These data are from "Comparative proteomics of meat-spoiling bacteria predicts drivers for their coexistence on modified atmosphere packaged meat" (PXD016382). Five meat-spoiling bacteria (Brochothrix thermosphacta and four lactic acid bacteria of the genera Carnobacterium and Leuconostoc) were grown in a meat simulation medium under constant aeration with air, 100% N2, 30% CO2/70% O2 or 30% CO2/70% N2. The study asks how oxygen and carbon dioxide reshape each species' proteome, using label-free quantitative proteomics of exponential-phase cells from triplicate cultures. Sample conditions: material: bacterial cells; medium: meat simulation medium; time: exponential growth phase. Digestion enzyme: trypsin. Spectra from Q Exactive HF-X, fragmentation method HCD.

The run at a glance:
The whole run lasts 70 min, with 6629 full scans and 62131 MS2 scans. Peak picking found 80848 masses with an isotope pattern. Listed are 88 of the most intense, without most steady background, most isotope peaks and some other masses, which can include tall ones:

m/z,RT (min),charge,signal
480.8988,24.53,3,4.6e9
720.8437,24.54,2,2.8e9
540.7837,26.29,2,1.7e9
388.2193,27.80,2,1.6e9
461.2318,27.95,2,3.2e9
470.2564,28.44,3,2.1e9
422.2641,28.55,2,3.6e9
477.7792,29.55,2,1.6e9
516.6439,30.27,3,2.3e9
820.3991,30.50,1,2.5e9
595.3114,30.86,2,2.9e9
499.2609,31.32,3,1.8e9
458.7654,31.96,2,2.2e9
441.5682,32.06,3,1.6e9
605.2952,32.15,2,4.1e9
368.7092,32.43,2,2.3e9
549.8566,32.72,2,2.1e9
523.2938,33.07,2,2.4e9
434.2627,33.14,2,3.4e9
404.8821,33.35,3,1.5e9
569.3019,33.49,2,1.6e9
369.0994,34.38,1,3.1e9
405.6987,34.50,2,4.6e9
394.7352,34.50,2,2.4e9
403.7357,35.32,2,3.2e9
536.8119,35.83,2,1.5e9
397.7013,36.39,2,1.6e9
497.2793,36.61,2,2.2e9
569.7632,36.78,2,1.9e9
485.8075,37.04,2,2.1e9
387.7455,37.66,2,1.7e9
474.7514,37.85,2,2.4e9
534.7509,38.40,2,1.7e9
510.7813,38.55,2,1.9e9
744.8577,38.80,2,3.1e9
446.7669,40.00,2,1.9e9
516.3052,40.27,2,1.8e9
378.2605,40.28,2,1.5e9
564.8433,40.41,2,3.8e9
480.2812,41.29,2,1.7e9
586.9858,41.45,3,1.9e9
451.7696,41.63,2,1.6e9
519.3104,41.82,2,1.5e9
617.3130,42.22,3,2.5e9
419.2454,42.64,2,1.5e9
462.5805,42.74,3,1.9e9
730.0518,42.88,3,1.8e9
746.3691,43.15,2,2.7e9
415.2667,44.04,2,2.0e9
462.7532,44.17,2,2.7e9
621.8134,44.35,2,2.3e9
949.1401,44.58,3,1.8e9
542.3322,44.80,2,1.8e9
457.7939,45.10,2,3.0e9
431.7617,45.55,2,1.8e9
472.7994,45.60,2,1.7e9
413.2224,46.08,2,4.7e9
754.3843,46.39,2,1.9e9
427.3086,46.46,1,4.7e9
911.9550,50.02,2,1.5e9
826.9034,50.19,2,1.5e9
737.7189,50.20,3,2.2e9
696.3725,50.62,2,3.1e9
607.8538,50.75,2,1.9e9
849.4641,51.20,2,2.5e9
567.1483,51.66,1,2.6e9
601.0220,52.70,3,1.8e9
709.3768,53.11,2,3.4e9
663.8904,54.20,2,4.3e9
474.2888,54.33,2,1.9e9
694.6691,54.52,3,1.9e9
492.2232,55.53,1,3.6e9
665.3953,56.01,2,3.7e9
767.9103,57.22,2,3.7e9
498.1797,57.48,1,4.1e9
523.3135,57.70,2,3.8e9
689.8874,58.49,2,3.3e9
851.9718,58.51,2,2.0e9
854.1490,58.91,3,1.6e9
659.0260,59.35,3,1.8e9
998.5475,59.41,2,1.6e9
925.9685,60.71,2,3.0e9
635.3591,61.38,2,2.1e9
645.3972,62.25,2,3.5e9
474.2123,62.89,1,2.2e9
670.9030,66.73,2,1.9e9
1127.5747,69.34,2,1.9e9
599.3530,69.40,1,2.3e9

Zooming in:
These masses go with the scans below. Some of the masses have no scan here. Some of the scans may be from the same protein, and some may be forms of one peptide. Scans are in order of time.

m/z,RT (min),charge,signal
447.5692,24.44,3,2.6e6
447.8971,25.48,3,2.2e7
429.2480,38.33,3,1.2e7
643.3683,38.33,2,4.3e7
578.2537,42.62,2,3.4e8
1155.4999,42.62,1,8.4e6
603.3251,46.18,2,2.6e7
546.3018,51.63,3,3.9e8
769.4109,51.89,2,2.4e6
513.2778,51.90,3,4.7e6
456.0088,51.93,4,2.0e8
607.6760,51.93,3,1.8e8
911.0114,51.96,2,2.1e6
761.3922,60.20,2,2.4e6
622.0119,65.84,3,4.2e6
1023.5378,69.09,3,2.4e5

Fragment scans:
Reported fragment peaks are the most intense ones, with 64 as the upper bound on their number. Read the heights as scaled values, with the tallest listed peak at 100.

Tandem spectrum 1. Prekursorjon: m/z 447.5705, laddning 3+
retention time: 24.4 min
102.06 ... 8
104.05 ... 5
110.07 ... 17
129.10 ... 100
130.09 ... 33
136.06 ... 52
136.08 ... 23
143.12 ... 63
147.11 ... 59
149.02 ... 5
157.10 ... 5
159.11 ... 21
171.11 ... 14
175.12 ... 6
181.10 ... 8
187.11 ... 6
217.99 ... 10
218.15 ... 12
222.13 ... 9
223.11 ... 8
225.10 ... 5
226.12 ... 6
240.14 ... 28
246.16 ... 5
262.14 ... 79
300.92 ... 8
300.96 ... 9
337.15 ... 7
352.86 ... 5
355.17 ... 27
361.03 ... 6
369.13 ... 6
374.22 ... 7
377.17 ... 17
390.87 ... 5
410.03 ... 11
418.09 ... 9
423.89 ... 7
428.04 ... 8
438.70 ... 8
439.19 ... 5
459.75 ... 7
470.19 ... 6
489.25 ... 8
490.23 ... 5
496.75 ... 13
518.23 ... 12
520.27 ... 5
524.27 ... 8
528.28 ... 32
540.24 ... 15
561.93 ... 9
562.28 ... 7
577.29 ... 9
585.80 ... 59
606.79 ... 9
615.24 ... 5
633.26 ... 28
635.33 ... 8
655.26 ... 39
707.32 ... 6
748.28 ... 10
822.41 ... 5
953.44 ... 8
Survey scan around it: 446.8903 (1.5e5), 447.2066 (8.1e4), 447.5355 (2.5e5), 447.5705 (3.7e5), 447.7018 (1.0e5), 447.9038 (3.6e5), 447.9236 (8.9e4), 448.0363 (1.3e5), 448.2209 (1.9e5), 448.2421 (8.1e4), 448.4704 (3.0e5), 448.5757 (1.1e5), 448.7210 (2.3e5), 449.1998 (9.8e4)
Proposed peptide: AVDHLRENGMAK
Posterior probability: 99%
Protein: Elongation factor Ts (tsf, A0AAW9JZS4)
Fragment ions:
147.11  y1
218.15  y2
520.27  y5
459.75  y8(2+)
528.28  y9(2+)
585.80  y10(2+)
390.87  y10(3+)
635.33  y11(2+)
423.89  y11(3+)
171.11  b2
496.75  b9(2+)
562.28  b10(2+)
129.10  y1-18
130.09  y1-17
143.12  a2
102.06  imm(E)
104.05  imm(M)
110.07  imm(H)

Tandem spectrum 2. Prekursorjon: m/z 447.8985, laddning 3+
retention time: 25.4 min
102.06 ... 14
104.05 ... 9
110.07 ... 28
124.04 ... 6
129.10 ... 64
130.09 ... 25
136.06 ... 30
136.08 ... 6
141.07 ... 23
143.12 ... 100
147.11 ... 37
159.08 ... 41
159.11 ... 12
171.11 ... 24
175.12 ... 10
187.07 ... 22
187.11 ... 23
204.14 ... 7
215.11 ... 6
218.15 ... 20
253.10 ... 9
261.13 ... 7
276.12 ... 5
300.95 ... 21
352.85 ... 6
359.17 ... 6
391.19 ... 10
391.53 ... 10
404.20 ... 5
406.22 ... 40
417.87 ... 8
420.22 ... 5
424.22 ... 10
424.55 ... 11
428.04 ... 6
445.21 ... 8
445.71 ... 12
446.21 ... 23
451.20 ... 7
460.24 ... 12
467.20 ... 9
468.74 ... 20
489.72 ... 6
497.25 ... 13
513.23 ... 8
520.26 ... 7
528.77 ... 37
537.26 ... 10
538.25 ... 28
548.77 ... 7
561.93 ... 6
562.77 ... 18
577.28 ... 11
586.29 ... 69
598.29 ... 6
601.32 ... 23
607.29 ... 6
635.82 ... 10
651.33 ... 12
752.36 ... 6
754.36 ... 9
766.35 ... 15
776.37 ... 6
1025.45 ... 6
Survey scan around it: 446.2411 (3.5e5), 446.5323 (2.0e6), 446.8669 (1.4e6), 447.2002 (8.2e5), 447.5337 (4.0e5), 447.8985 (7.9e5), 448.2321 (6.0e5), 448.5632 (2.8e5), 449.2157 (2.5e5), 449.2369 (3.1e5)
Against scan 1, the neutral mass is about 0.98 Da heavier. The peaks in common include scan 1's b2, y1 and y2. Moved by the same mass, divided by the ion's charge: scan 1's b9(2+) to 497.25, b10(2+) to 562.77, y8(2+) to 460.24, y9(2+) to 528.77, y10(2+) to 586.29.
Proposed peptide: AVDHLREN[Deamidated]GMAK
Posterior probability: 90%
Protein: Elongation factor Ts (tsf, A0AAW9JZS4)
Fragment ions:
147.11  y1
218.15  y2
406.22  y4
261.13  y5(2+)
460.24  y8(2+)
528.77  y9(2+)
352.85  y9(3+)
586.29  y10(2+)
391.19  y10(3+)
635.82  y11(2+)
424.22  y11(3+)
171.11  b2
468.74  b8(2+)
497.25  b9(2+)
562.77  b10(2+)
598.29  b11(2+)
129.10  y1-18
130.09  y1-17
520.26  y9-17(2+)
577.28  y10-18(2+)
143.12  a2
187.11  int VD-28
215.11  int VD
253.10  int DH
102.06  imm(E)
104.05  imm(M)
110.07  imm(H)
391.53  y10(3+) 13C
424.55  y11(3+) 13C

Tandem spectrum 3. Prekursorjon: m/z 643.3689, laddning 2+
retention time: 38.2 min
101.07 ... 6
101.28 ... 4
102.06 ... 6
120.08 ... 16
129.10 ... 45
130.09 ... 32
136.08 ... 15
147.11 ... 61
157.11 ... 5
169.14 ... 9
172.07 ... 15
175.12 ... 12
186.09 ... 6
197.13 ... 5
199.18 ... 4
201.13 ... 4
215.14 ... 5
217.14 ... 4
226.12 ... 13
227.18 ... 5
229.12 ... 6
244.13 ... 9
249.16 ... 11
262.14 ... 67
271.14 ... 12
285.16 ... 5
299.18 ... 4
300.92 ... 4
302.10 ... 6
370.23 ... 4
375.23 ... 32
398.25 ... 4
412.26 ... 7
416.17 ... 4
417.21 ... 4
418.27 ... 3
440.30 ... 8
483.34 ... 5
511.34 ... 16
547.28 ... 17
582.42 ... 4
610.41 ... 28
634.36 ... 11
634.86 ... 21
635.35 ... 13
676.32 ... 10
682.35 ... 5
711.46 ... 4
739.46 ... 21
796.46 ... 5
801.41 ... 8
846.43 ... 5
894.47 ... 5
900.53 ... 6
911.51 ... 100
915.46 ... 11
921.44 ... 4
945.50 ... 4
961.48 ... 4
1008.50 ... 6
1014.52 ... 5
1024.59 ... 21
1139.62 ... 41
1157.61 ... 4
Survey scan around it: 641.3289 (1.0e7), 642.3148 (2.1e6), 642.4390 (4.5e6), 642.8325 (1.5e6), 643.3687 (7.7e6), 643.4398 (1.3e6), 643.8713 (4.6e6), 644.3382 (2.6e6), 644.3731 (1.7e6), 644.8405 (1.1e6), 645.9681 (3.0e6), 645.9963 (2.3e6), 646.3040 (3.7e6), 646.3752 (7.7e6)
Proposed peptide: RALVAVEGDIDK
Posterior probability: 99%
Protein: Elongation factor Ts (tsf, A0AAW9JZS4)
Fragment ions:
147.11  y1
262.14  y2
375.23  y3
547.28  y5
676.32  y6
846.43  y8
945.50  y9
440.30  b4
511.34  b5
610.41  b6
739.46  b7
911.51  b9
1024.59  b10
1139.62  b11
129.10  y1-18
130.09  y1-17
244.13  y2-18
894.47  b9-17
582.42  a6
711.46  a7
634.36  p-18(2+)
634.86  p-17(2+)
201.13  int VE-28
229.12  int VE
302.10  int EGD
102.06  imm(E)
Another precursor seems to contribute: GNVVNPDDVVEK (2+, m/z 642.84): b2 172.07, b3 271.14, y7 801.41, y8 915.46, y9 1014.52

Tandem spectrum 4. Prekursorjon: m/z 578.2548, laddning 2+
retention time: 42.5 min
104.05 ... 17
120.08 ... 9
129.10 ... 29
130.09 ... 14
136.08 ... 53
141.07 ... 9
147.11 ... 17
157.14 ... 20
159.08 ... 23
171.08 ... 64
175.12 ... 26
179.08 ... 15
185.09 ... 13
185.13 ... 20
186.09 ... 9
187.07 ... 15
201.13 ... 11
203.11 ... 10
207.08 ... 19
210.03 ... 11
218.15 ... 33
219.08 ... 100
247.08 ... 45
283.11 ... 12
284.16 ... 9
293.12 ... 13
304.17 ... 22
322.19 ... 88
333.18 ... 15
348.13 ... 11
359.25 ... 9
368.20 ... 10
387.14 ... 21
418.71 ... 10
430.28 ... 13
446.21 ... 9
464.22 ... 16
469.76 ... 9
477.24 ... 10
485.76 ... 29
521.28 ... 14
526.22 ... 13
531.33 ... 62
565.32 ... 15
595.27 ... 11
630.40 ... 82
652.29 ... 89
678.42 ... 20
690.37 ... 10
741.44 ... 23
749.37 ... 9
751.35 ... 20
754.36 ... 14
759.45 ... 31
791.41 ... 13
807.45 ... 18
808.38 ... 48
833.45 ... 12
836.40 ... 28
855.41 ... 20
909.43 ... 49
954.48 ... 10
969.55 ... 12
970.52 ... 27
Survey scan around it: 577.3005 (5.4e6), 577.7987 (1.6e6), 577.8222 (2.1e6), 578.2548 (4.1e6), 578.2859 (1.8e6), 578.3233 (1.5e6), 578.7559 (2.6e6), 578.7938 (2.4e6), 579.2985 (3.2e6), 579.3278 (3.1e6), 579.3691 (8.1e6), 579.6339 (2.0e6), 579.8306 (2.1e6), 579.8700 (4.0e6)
Proposed peptide: DMTGVGMMDAK
Posterior probability: 99%
Protein: Elongation factor Ts (tsf, A0AAW9JZS4)
Fragment ions:
147.11  y1
218.15  y2
333.18  y3
464.22  y4
595.27  y5
652.29  y6
751.35  y7
808.38  y8
909.43  y9
247.08  b2
348.13  b3
129.10  y1-18
130.09  y1-17
201.13  y2-17
446.21  y4-18
387.14  b4-18
219.08  a2
104.05  imm(M)
Another precursor seems to contribute: LAYEIKDFR (2+, m/z 577.82): y1 175.12, b2 185.13, y2 322.19, b4 477.24, y4 565.32, y6 807.45, b7 833.45, y7 970.52

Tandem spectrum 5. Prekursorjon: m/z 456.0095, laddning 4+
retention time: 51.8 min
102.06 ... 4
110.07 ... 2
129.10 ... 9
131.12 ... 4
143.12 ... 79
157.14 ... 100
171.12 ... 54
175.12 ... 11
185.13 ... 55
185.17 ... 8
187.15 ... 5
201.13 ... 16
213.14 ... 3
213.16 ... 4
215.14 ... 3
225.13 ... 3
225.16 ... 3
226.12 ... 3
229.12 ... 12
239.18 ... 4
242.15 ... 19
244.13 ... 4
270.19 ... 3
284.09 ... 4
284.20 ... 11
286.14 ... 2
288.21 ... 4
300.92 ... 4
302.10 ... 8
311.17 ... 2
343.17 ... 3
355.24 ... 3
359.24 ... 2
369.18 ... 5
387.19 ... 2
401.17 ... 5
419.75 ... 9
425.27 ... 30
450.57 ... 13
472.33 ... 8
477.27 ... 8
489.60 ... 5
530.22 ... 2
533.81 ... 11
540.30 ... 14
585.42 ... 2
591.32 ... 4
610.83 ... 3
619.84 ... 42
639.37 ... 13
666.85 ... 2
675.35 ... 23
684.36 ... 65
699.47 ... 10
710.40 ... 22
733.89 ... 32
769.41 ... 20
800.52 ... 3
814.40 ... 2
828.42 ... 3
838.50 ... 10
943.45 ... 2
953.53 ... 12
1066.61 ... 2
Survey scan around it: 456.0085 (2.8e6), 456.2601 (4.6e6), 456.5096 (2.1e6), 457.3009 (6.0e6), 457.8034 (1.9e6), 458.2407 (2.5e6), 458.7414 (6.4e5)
Proposed peptide: ALVAVEGDIDKAVDHLR
Posterior probability: 99%
Protein: Elongation factor Ts (tsf, A0AAW9JZS4)
Fragment ions:
175.12  y1
288.21  y2
425.27  y3
213.14  y3(2+)
540.30  y4
639.37  y5
710.40  y6
838.50  y7
419.75  y7(2+)
953.53  y8
477.27  y8(2+)
1066.61  y9
533.81  y9(2+)
591.32  y10(2+)
619.84  y11(2+)
684.36  y12(2+)
733.89  y13(2+)
489.60  y13(3+)
769.41  y14(2+)
185.13  b2
284.20  b3
355.24  b4
610.83  y11-18(2+)
675.35  y12-18(2+)
157.14  a2
143.12  int VA-28
171.12  int VA
185.17  int LV-28
201.13  int VE-28
213.16  int LV
229.12  int VE
244.13  int DK
270.19  int VAV
284.09  int EGD-18
286.14  int VEG
302.10  int EGD
401.17  int VEGD
102.06  imm(E)
110.07  imm(H)

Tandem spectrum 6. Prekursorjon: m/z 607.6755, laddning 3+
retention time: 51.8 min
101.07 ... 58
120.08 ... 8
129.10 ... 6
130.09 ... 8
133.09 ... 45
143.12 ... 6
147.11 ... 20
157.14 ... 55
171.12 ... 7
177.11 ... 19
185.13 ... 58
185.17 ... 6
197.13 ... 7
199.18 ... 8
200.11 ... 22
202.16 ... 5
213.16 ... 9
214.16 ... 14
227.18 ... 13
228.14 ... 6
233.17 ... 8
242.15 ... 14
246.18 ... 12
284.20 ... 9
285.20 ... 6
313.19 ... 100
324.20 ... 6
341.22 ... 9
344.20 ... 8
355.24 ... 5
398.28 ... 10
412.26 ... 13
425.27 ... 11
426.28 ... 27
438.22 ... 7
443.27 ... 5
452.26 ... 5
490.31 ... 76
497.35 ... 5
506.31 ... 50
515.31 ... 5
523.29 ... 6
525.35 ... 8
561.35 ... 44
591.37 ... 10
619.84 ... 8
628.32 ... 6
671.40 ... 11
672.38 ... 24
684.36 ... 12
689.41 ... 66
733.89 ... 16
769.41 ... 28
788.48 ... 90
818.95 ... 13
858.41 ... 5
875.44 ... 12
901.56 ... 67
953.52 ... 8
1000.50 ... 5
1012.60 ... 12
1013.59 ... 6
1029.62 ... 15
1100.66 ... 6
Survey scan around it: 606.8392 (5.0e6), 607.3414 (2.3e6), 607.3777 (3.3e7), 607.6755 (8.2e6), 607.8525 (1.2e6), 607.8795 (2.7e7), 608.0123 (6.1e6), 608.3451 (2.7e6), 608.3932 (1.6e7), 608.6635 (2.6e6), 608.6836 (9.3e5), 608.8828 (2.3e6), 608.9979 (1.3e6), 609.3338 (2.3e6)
The same neutral mass as scan 5, in a different charge state and at about the same time. Recurring here: scan 5's b2, b3, b4, y3, y11(2+), y12(2+), y13(2+) and y14(2+).
Proposed peptide: ALVAVEGDIDKAVDHLR
Posterior probability: 90%
Protein: Elongation factor Ts (tsf, A0AAW9JZS4)
Fragment ions:
425.27  y3
619.84  y11(2+)
684.36  y12(2+)
733.89  y13(2+)
769.41  y14(2+)
818.95  y15(2+)
185.13  b2
284.20  b3
355.24  b4
157.14  a2
Another precursor seems to contribute: LAQLVQAPFVK (2+, m/z 607.38): y1 147.11, y2 246.18, b3 313.19, b4 426.28, y4 490.31, y5 561.35, y6 689.41, y7 788.48, y8 901.56, y9 1029.62, y10 1100.66

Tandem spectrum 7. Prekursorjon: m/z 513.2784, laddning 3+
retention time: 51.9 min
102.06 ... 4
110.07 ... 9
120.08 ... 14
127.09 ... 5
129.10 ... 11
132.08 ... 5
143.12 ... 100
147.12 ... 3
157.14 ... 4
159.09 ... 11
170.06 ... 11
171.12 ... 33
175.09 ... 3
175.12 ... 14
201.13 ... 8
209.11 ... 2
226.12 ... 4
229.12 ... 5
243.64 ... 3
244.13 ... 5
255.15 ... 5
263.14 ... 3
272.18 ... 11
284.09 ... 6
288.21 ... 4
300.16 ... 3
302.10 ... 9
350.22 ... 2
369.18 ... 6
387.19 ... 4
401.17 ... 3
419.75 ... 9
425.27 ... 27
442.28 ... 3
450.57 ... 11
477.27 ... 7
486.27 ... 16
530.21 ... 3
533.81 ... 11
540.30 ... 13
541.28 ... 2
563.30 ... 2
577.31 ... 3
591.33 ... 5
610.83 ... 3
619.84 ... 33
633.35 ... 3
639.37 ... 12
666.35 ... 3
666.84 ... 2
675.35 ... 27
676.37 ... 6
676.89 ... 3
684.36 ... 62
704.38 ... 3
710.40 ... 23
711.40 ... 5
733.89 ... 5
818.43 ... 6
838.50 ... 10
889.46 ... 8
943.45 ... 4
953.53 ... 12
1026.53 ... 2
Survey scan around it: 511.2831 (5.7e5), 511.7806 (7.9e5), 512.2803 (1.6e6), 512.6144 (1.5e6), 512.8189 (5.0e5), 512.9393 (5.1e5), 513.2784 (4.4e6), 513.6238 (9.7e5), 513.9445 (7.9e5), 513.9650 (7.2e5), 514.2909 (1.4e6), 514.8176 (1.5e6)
Relative to scan 6, the neutral mass is about 283.19 Da lighter. The two peak together, so the shorter may have broken off the longer in the ion source. Recurring here: that scan's y3, y11(2+), y12(2+) and y13(2+).
Proposed peptide: AVEGDIDKAVDHLR
Posterior probability: 99%
Protein: Elongation factor Ts (tsf, A0AAW9JZS4)
Fragment ions:
175.12  y1
288.21  y2
425.27  y3
540.30  y4
639.37  y5
710.40  y6
838.50  y7
419.75  y7(2+)
953.53  y8
477.27  y8(2+)
533.81  y9(2+)
591.33  y10(2+)
619.84  y11(2+)
684.36  y12(2+)
733.89  y13(2+)
171.12  b2
300.16  b3
610.83  y11-18(2+)
675.35  y12-18(2+)
143.12  a2
201.13  int VE-28
229.12  int VE
244.13  int DK
284.09  int EGD-18
302.10  int EGD
401.17  int VEGD
102.06  imm(E)
110.07  imm(H)

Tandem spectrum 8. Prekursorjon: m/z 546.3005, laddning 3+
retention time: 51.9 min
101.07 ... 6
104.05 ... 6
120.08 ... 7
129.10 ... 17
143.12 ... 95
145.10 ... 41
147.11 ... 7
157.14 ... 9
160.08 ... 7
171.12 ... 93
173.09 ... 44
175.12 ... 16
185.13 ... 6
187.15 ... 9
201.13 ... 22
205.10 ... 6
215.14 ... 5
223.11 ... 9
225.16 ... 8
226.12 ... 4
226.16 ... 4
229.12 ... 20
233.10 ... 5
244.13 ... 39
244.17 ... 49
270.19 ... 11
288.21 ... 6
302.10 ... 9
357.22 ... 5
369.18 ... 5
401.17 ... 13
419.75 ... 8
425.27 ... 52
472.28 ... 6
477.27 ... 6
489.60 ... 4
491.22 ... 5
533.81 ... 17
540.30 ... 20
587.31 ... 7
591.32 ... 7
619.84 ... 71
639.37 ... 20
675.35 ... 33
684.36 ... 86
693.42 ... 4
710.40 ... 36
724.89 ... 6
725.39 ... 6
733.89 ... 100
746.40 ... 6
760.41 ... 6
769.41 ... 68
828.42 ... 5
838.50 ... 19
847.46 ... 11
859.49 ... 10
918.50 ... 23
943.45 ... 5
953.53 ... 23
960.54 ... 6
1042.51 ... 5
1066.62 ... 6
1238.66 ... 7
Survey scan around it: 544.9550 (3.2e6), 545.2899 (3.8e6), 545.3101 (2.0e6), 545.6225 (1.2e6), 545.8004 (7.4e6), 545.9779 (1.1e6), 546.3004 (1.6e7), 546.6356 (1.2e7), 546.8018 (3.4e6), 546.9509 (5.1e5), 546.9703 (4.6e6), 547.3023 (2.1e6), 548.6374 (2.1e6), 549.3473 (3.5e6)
Compared with scan 7, this peptide measures about 99.07 Da heavier. The peaks in common include that scan's y7, y7(2+), y8, y8(2+), y9(2+), y10(2+), y11(2+) and y13(2+). Shifted by that mass: scan 7's b2 to 270.19 (b3 here).
Proposed peptide: VAVEGDIDKAVDHLR
Posterior probability: 99%
Protein: Elongation factor Ts (tsf, A0AAW9JZS4)
Fragment ions:
175.12  y1
288.21  y2
425.27  y3
540.30  y4
639.37  y5
710.40  y6
838.50  y7
419.75  y7(2+)
953.53  y8
477.27  y8(2+)
1066.62  y9
533.81  y9(2+)
591.32  y10(2+)
1238.66  y11
619.84  y11(2+)
733.89  y13(2+)
489.60  y13(3+)
769.41  y14(2+)
171.12  b2
270.19  b3
675.35  b13(2+)
724.89  y13-18(2+)
725.39  y13-17(2+)
760.41  y14-18(2+)
143.12  a2
201.13  int VE-28
229.12  int VE
244.13  int DK
302.10  int EGD
401.17  int VEGD

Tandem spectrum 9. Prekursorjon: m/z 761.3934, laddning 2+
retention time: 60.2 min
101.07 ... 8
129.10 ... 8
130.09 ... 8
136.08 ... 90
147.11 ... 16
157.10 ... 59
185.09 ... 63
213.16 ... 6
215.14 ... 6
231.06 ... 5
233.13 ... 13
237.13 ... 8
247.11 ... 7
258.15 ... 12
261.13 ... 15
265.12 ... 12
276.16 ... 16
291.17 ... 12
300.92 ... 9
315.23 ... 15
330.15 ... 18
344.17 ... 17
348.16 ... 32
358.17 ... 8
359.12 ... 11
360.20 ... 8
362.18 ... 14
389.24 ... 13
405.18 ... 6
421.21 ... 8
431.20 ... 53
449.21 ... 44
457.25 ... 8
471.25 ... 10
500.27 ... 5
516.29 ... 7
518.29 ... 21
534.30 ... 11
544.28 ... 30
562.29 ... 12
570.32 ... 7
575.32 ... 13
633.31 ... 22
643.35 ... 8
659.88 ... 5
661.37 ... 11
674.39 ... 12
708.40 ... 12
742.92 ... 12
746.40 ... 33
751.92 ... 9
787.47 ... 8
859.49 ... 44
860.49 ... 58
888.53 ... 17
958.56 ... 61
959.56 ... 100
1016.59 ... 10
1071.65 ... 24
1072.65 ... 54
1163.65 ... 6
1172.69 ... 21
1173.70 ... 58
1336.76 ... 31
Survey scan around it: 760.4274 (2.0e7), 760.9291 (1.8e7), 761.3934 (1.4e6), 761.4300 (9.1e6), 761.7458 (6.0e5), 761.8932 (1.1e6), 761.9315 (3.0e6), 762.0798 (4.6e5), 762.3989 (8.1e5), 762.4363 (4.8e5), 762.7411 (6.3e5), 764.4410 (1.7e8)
Proposed peptide: N[Deamidated]DQFQTLVAEVTR
Posterior probability: 85%
Protein: Elongation factor Ts (tsf, A0AAW9JZS4)
Fragment ions:
575.32  y5
674.39  y6
787.47  y7
888.53  y8
1016.59  y9
1163.65  y10
231.06  b2
359.12  b3
101.07  imm(Q)

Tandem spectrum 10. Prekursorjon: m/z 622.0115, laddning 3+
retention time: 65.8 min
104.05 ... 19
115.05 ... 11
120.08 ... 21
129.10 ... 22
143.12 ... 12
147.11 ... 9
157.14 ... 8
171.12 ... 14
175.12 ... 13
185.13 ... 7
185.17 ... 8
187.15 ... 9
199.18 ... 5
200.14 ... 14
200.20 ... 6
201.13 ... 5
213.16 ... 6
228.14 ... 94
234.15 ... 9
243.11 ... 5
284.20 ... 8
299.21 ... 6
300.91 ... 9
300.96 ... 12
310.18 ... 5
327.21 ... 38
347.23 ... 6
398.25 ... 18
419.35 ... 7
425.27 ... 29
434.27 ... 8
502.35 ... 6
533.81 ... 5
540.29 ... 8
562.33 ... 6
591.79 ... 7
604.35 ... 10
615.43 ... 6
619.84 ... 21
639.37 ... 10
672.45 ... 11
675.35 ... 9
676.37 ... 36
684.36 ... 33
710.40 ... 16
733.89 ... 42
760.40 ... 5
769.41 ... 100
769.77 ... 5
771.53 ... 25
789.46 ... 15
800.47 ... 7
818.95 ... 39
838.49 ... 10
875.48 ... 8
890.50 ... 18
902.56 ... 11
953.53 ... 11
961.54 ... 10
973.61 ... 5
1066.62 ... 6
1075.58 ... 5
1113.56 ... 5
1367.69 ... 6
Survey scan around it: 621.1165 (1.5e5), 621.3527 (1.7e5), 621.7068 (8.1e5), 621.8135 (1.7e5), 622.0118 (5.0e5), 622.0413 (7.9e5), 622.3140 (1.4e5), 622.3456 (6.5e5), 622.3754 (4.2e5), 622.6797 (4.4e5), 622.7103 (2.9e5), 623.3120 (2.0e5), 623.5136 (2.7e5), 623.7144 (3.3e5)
Against scan 5, this peptide measures about 43.00 Da heavier. The peaks in common include that scan's y7, y8, y9, y9(2+), y11(2+), y12(2+), y13(2+) and y14(2+). Shifted by that mass: that scan's b2 to 228.14, b3 to 327.21, b4 to 398.25.
Proposed peptide: [Carbamyl]-ALVAVEGDIDKAVDHLR
Posterior probability: 85%
Protein: Elongation factor Ts (tsf, A0AAW9JZS4)
Fragment ions:
175.12  y1
425.27  y3
540.29  y4
639.37  y5
710.40  y6
838.49  y7
953.53  y8
1066.62  y9
533.81  y9(2+)
619.84  y11(2+)
684.36  y12(2+)
733.89  y13(2+)
769.41  y14(2+)
818.95  y15(2+)
875.48  y16(2+)
115.05  b1
228.14  b2
327.21  b3
398.25  b4
675.35  y12-18(2+)
760.40  y14-18(2+)
200.14  a2
299.21  a3
143.12  int VA-28
171.12  int VA
185.17  int LV-28
213.16  int LV
284.20  int LVA

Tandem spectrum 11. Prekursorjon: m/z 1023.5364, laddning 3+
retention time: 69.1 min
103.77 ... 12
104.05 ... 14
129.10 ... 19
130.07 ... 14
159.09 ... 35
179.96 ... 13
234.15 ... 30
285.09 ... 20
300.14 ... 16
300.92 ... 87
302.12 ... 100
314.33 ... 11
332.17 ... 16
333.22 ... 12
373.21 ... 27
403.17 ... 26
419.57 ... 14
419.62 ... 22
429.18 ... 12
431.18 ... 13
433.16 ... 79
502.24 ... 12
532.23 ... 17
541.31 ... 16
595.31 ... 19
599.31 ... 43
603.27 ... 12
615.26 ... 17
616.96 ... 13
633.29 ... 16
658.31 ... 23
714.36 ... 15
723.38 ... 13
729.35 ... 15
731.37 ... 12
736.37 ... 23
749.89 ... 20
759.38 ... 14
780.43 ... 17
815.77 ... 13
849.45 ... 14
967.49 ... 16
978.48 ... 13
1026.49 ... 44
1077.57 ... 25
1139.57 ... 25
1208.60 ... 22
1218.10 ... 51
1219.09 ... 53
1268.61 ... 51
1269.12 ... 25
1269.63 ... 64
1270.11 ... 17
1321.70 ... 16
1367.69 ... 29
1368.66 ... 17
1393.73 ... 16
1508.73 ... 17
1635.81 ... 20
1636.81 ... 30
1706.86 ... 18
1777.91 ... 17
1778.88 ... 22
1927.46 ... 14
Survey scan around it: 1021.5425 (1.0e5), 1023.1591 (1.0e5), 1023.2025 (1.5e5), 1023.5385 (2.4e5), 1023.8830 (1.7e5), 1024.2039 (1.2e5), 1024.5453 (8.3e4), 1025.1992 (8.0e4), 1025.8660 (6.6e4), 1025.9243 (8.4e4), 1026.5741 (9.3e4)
Proposed peptide: VAAEGLASVFVEGNTAAIVEINSETDFVSK at M+1
Posterior probability: 90%
Protein: Elongation factor Ts (tsf, A0AAW9JZS4)
Fragment ions:
234.15  y2
333.22  y3
595.31  y5
1026.49  y9
1139.57  y10
1268.61  y11
1367.69  y12
541.31  b6
129.10  y1-18
1706.86  y16-17
780.43  b9-18

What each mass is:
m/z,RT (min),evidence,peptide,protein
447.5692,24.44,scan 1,AVDHLRENGMAK,tsf
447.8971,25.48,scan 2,AVDHLREN[Deamidated]GMAK,tsf
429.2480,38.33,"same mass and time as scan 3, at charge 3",RALVAVEGDIDK,tsf
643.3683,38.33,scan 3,RALVAVEGDIDK,tsf
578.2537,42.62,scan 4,DMTGVGMMDAK,tsf
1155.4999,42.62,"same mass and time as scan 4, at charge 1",DMTGVGMMDAK,tsf
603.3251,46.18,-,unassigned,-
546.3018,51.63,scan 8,VAVEGDIDKAVDHLR,tsf
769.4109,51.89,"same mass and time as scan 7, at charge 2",AVEGDIDKAVDHLR,tsf
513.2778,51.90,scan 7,AVEGDIDKAVDHLR,tsf
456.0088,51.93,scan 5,ALVAVEGDIDKAVDHLR,tsf
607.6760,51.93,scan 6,ALVAVEGDIDKAVDHLR,tsf
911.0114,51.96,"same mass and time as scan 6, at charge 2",ALVAVEGDIDKAVDHLR,tsf
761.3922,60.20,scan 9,N[Deamidated]DQFQTLVAEVTR,tsf
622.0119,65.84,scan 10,[Carbamyl]-ALVAVEGDIDKAVDHLR,tsf
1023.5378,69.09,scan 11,VAAEGLASVFVEGNTAAIVEINSETDFVSK at M+1,tsf

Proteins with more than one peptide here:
- Scans 1, 2, 3, 4, 5, 6, 7, 8, 9, 10 and 11: 8 peptides of Elongation factor Ts (tsf, A0AAW9JZS4). These scans cover residues 14-48 and 56-98 of its 293 residues.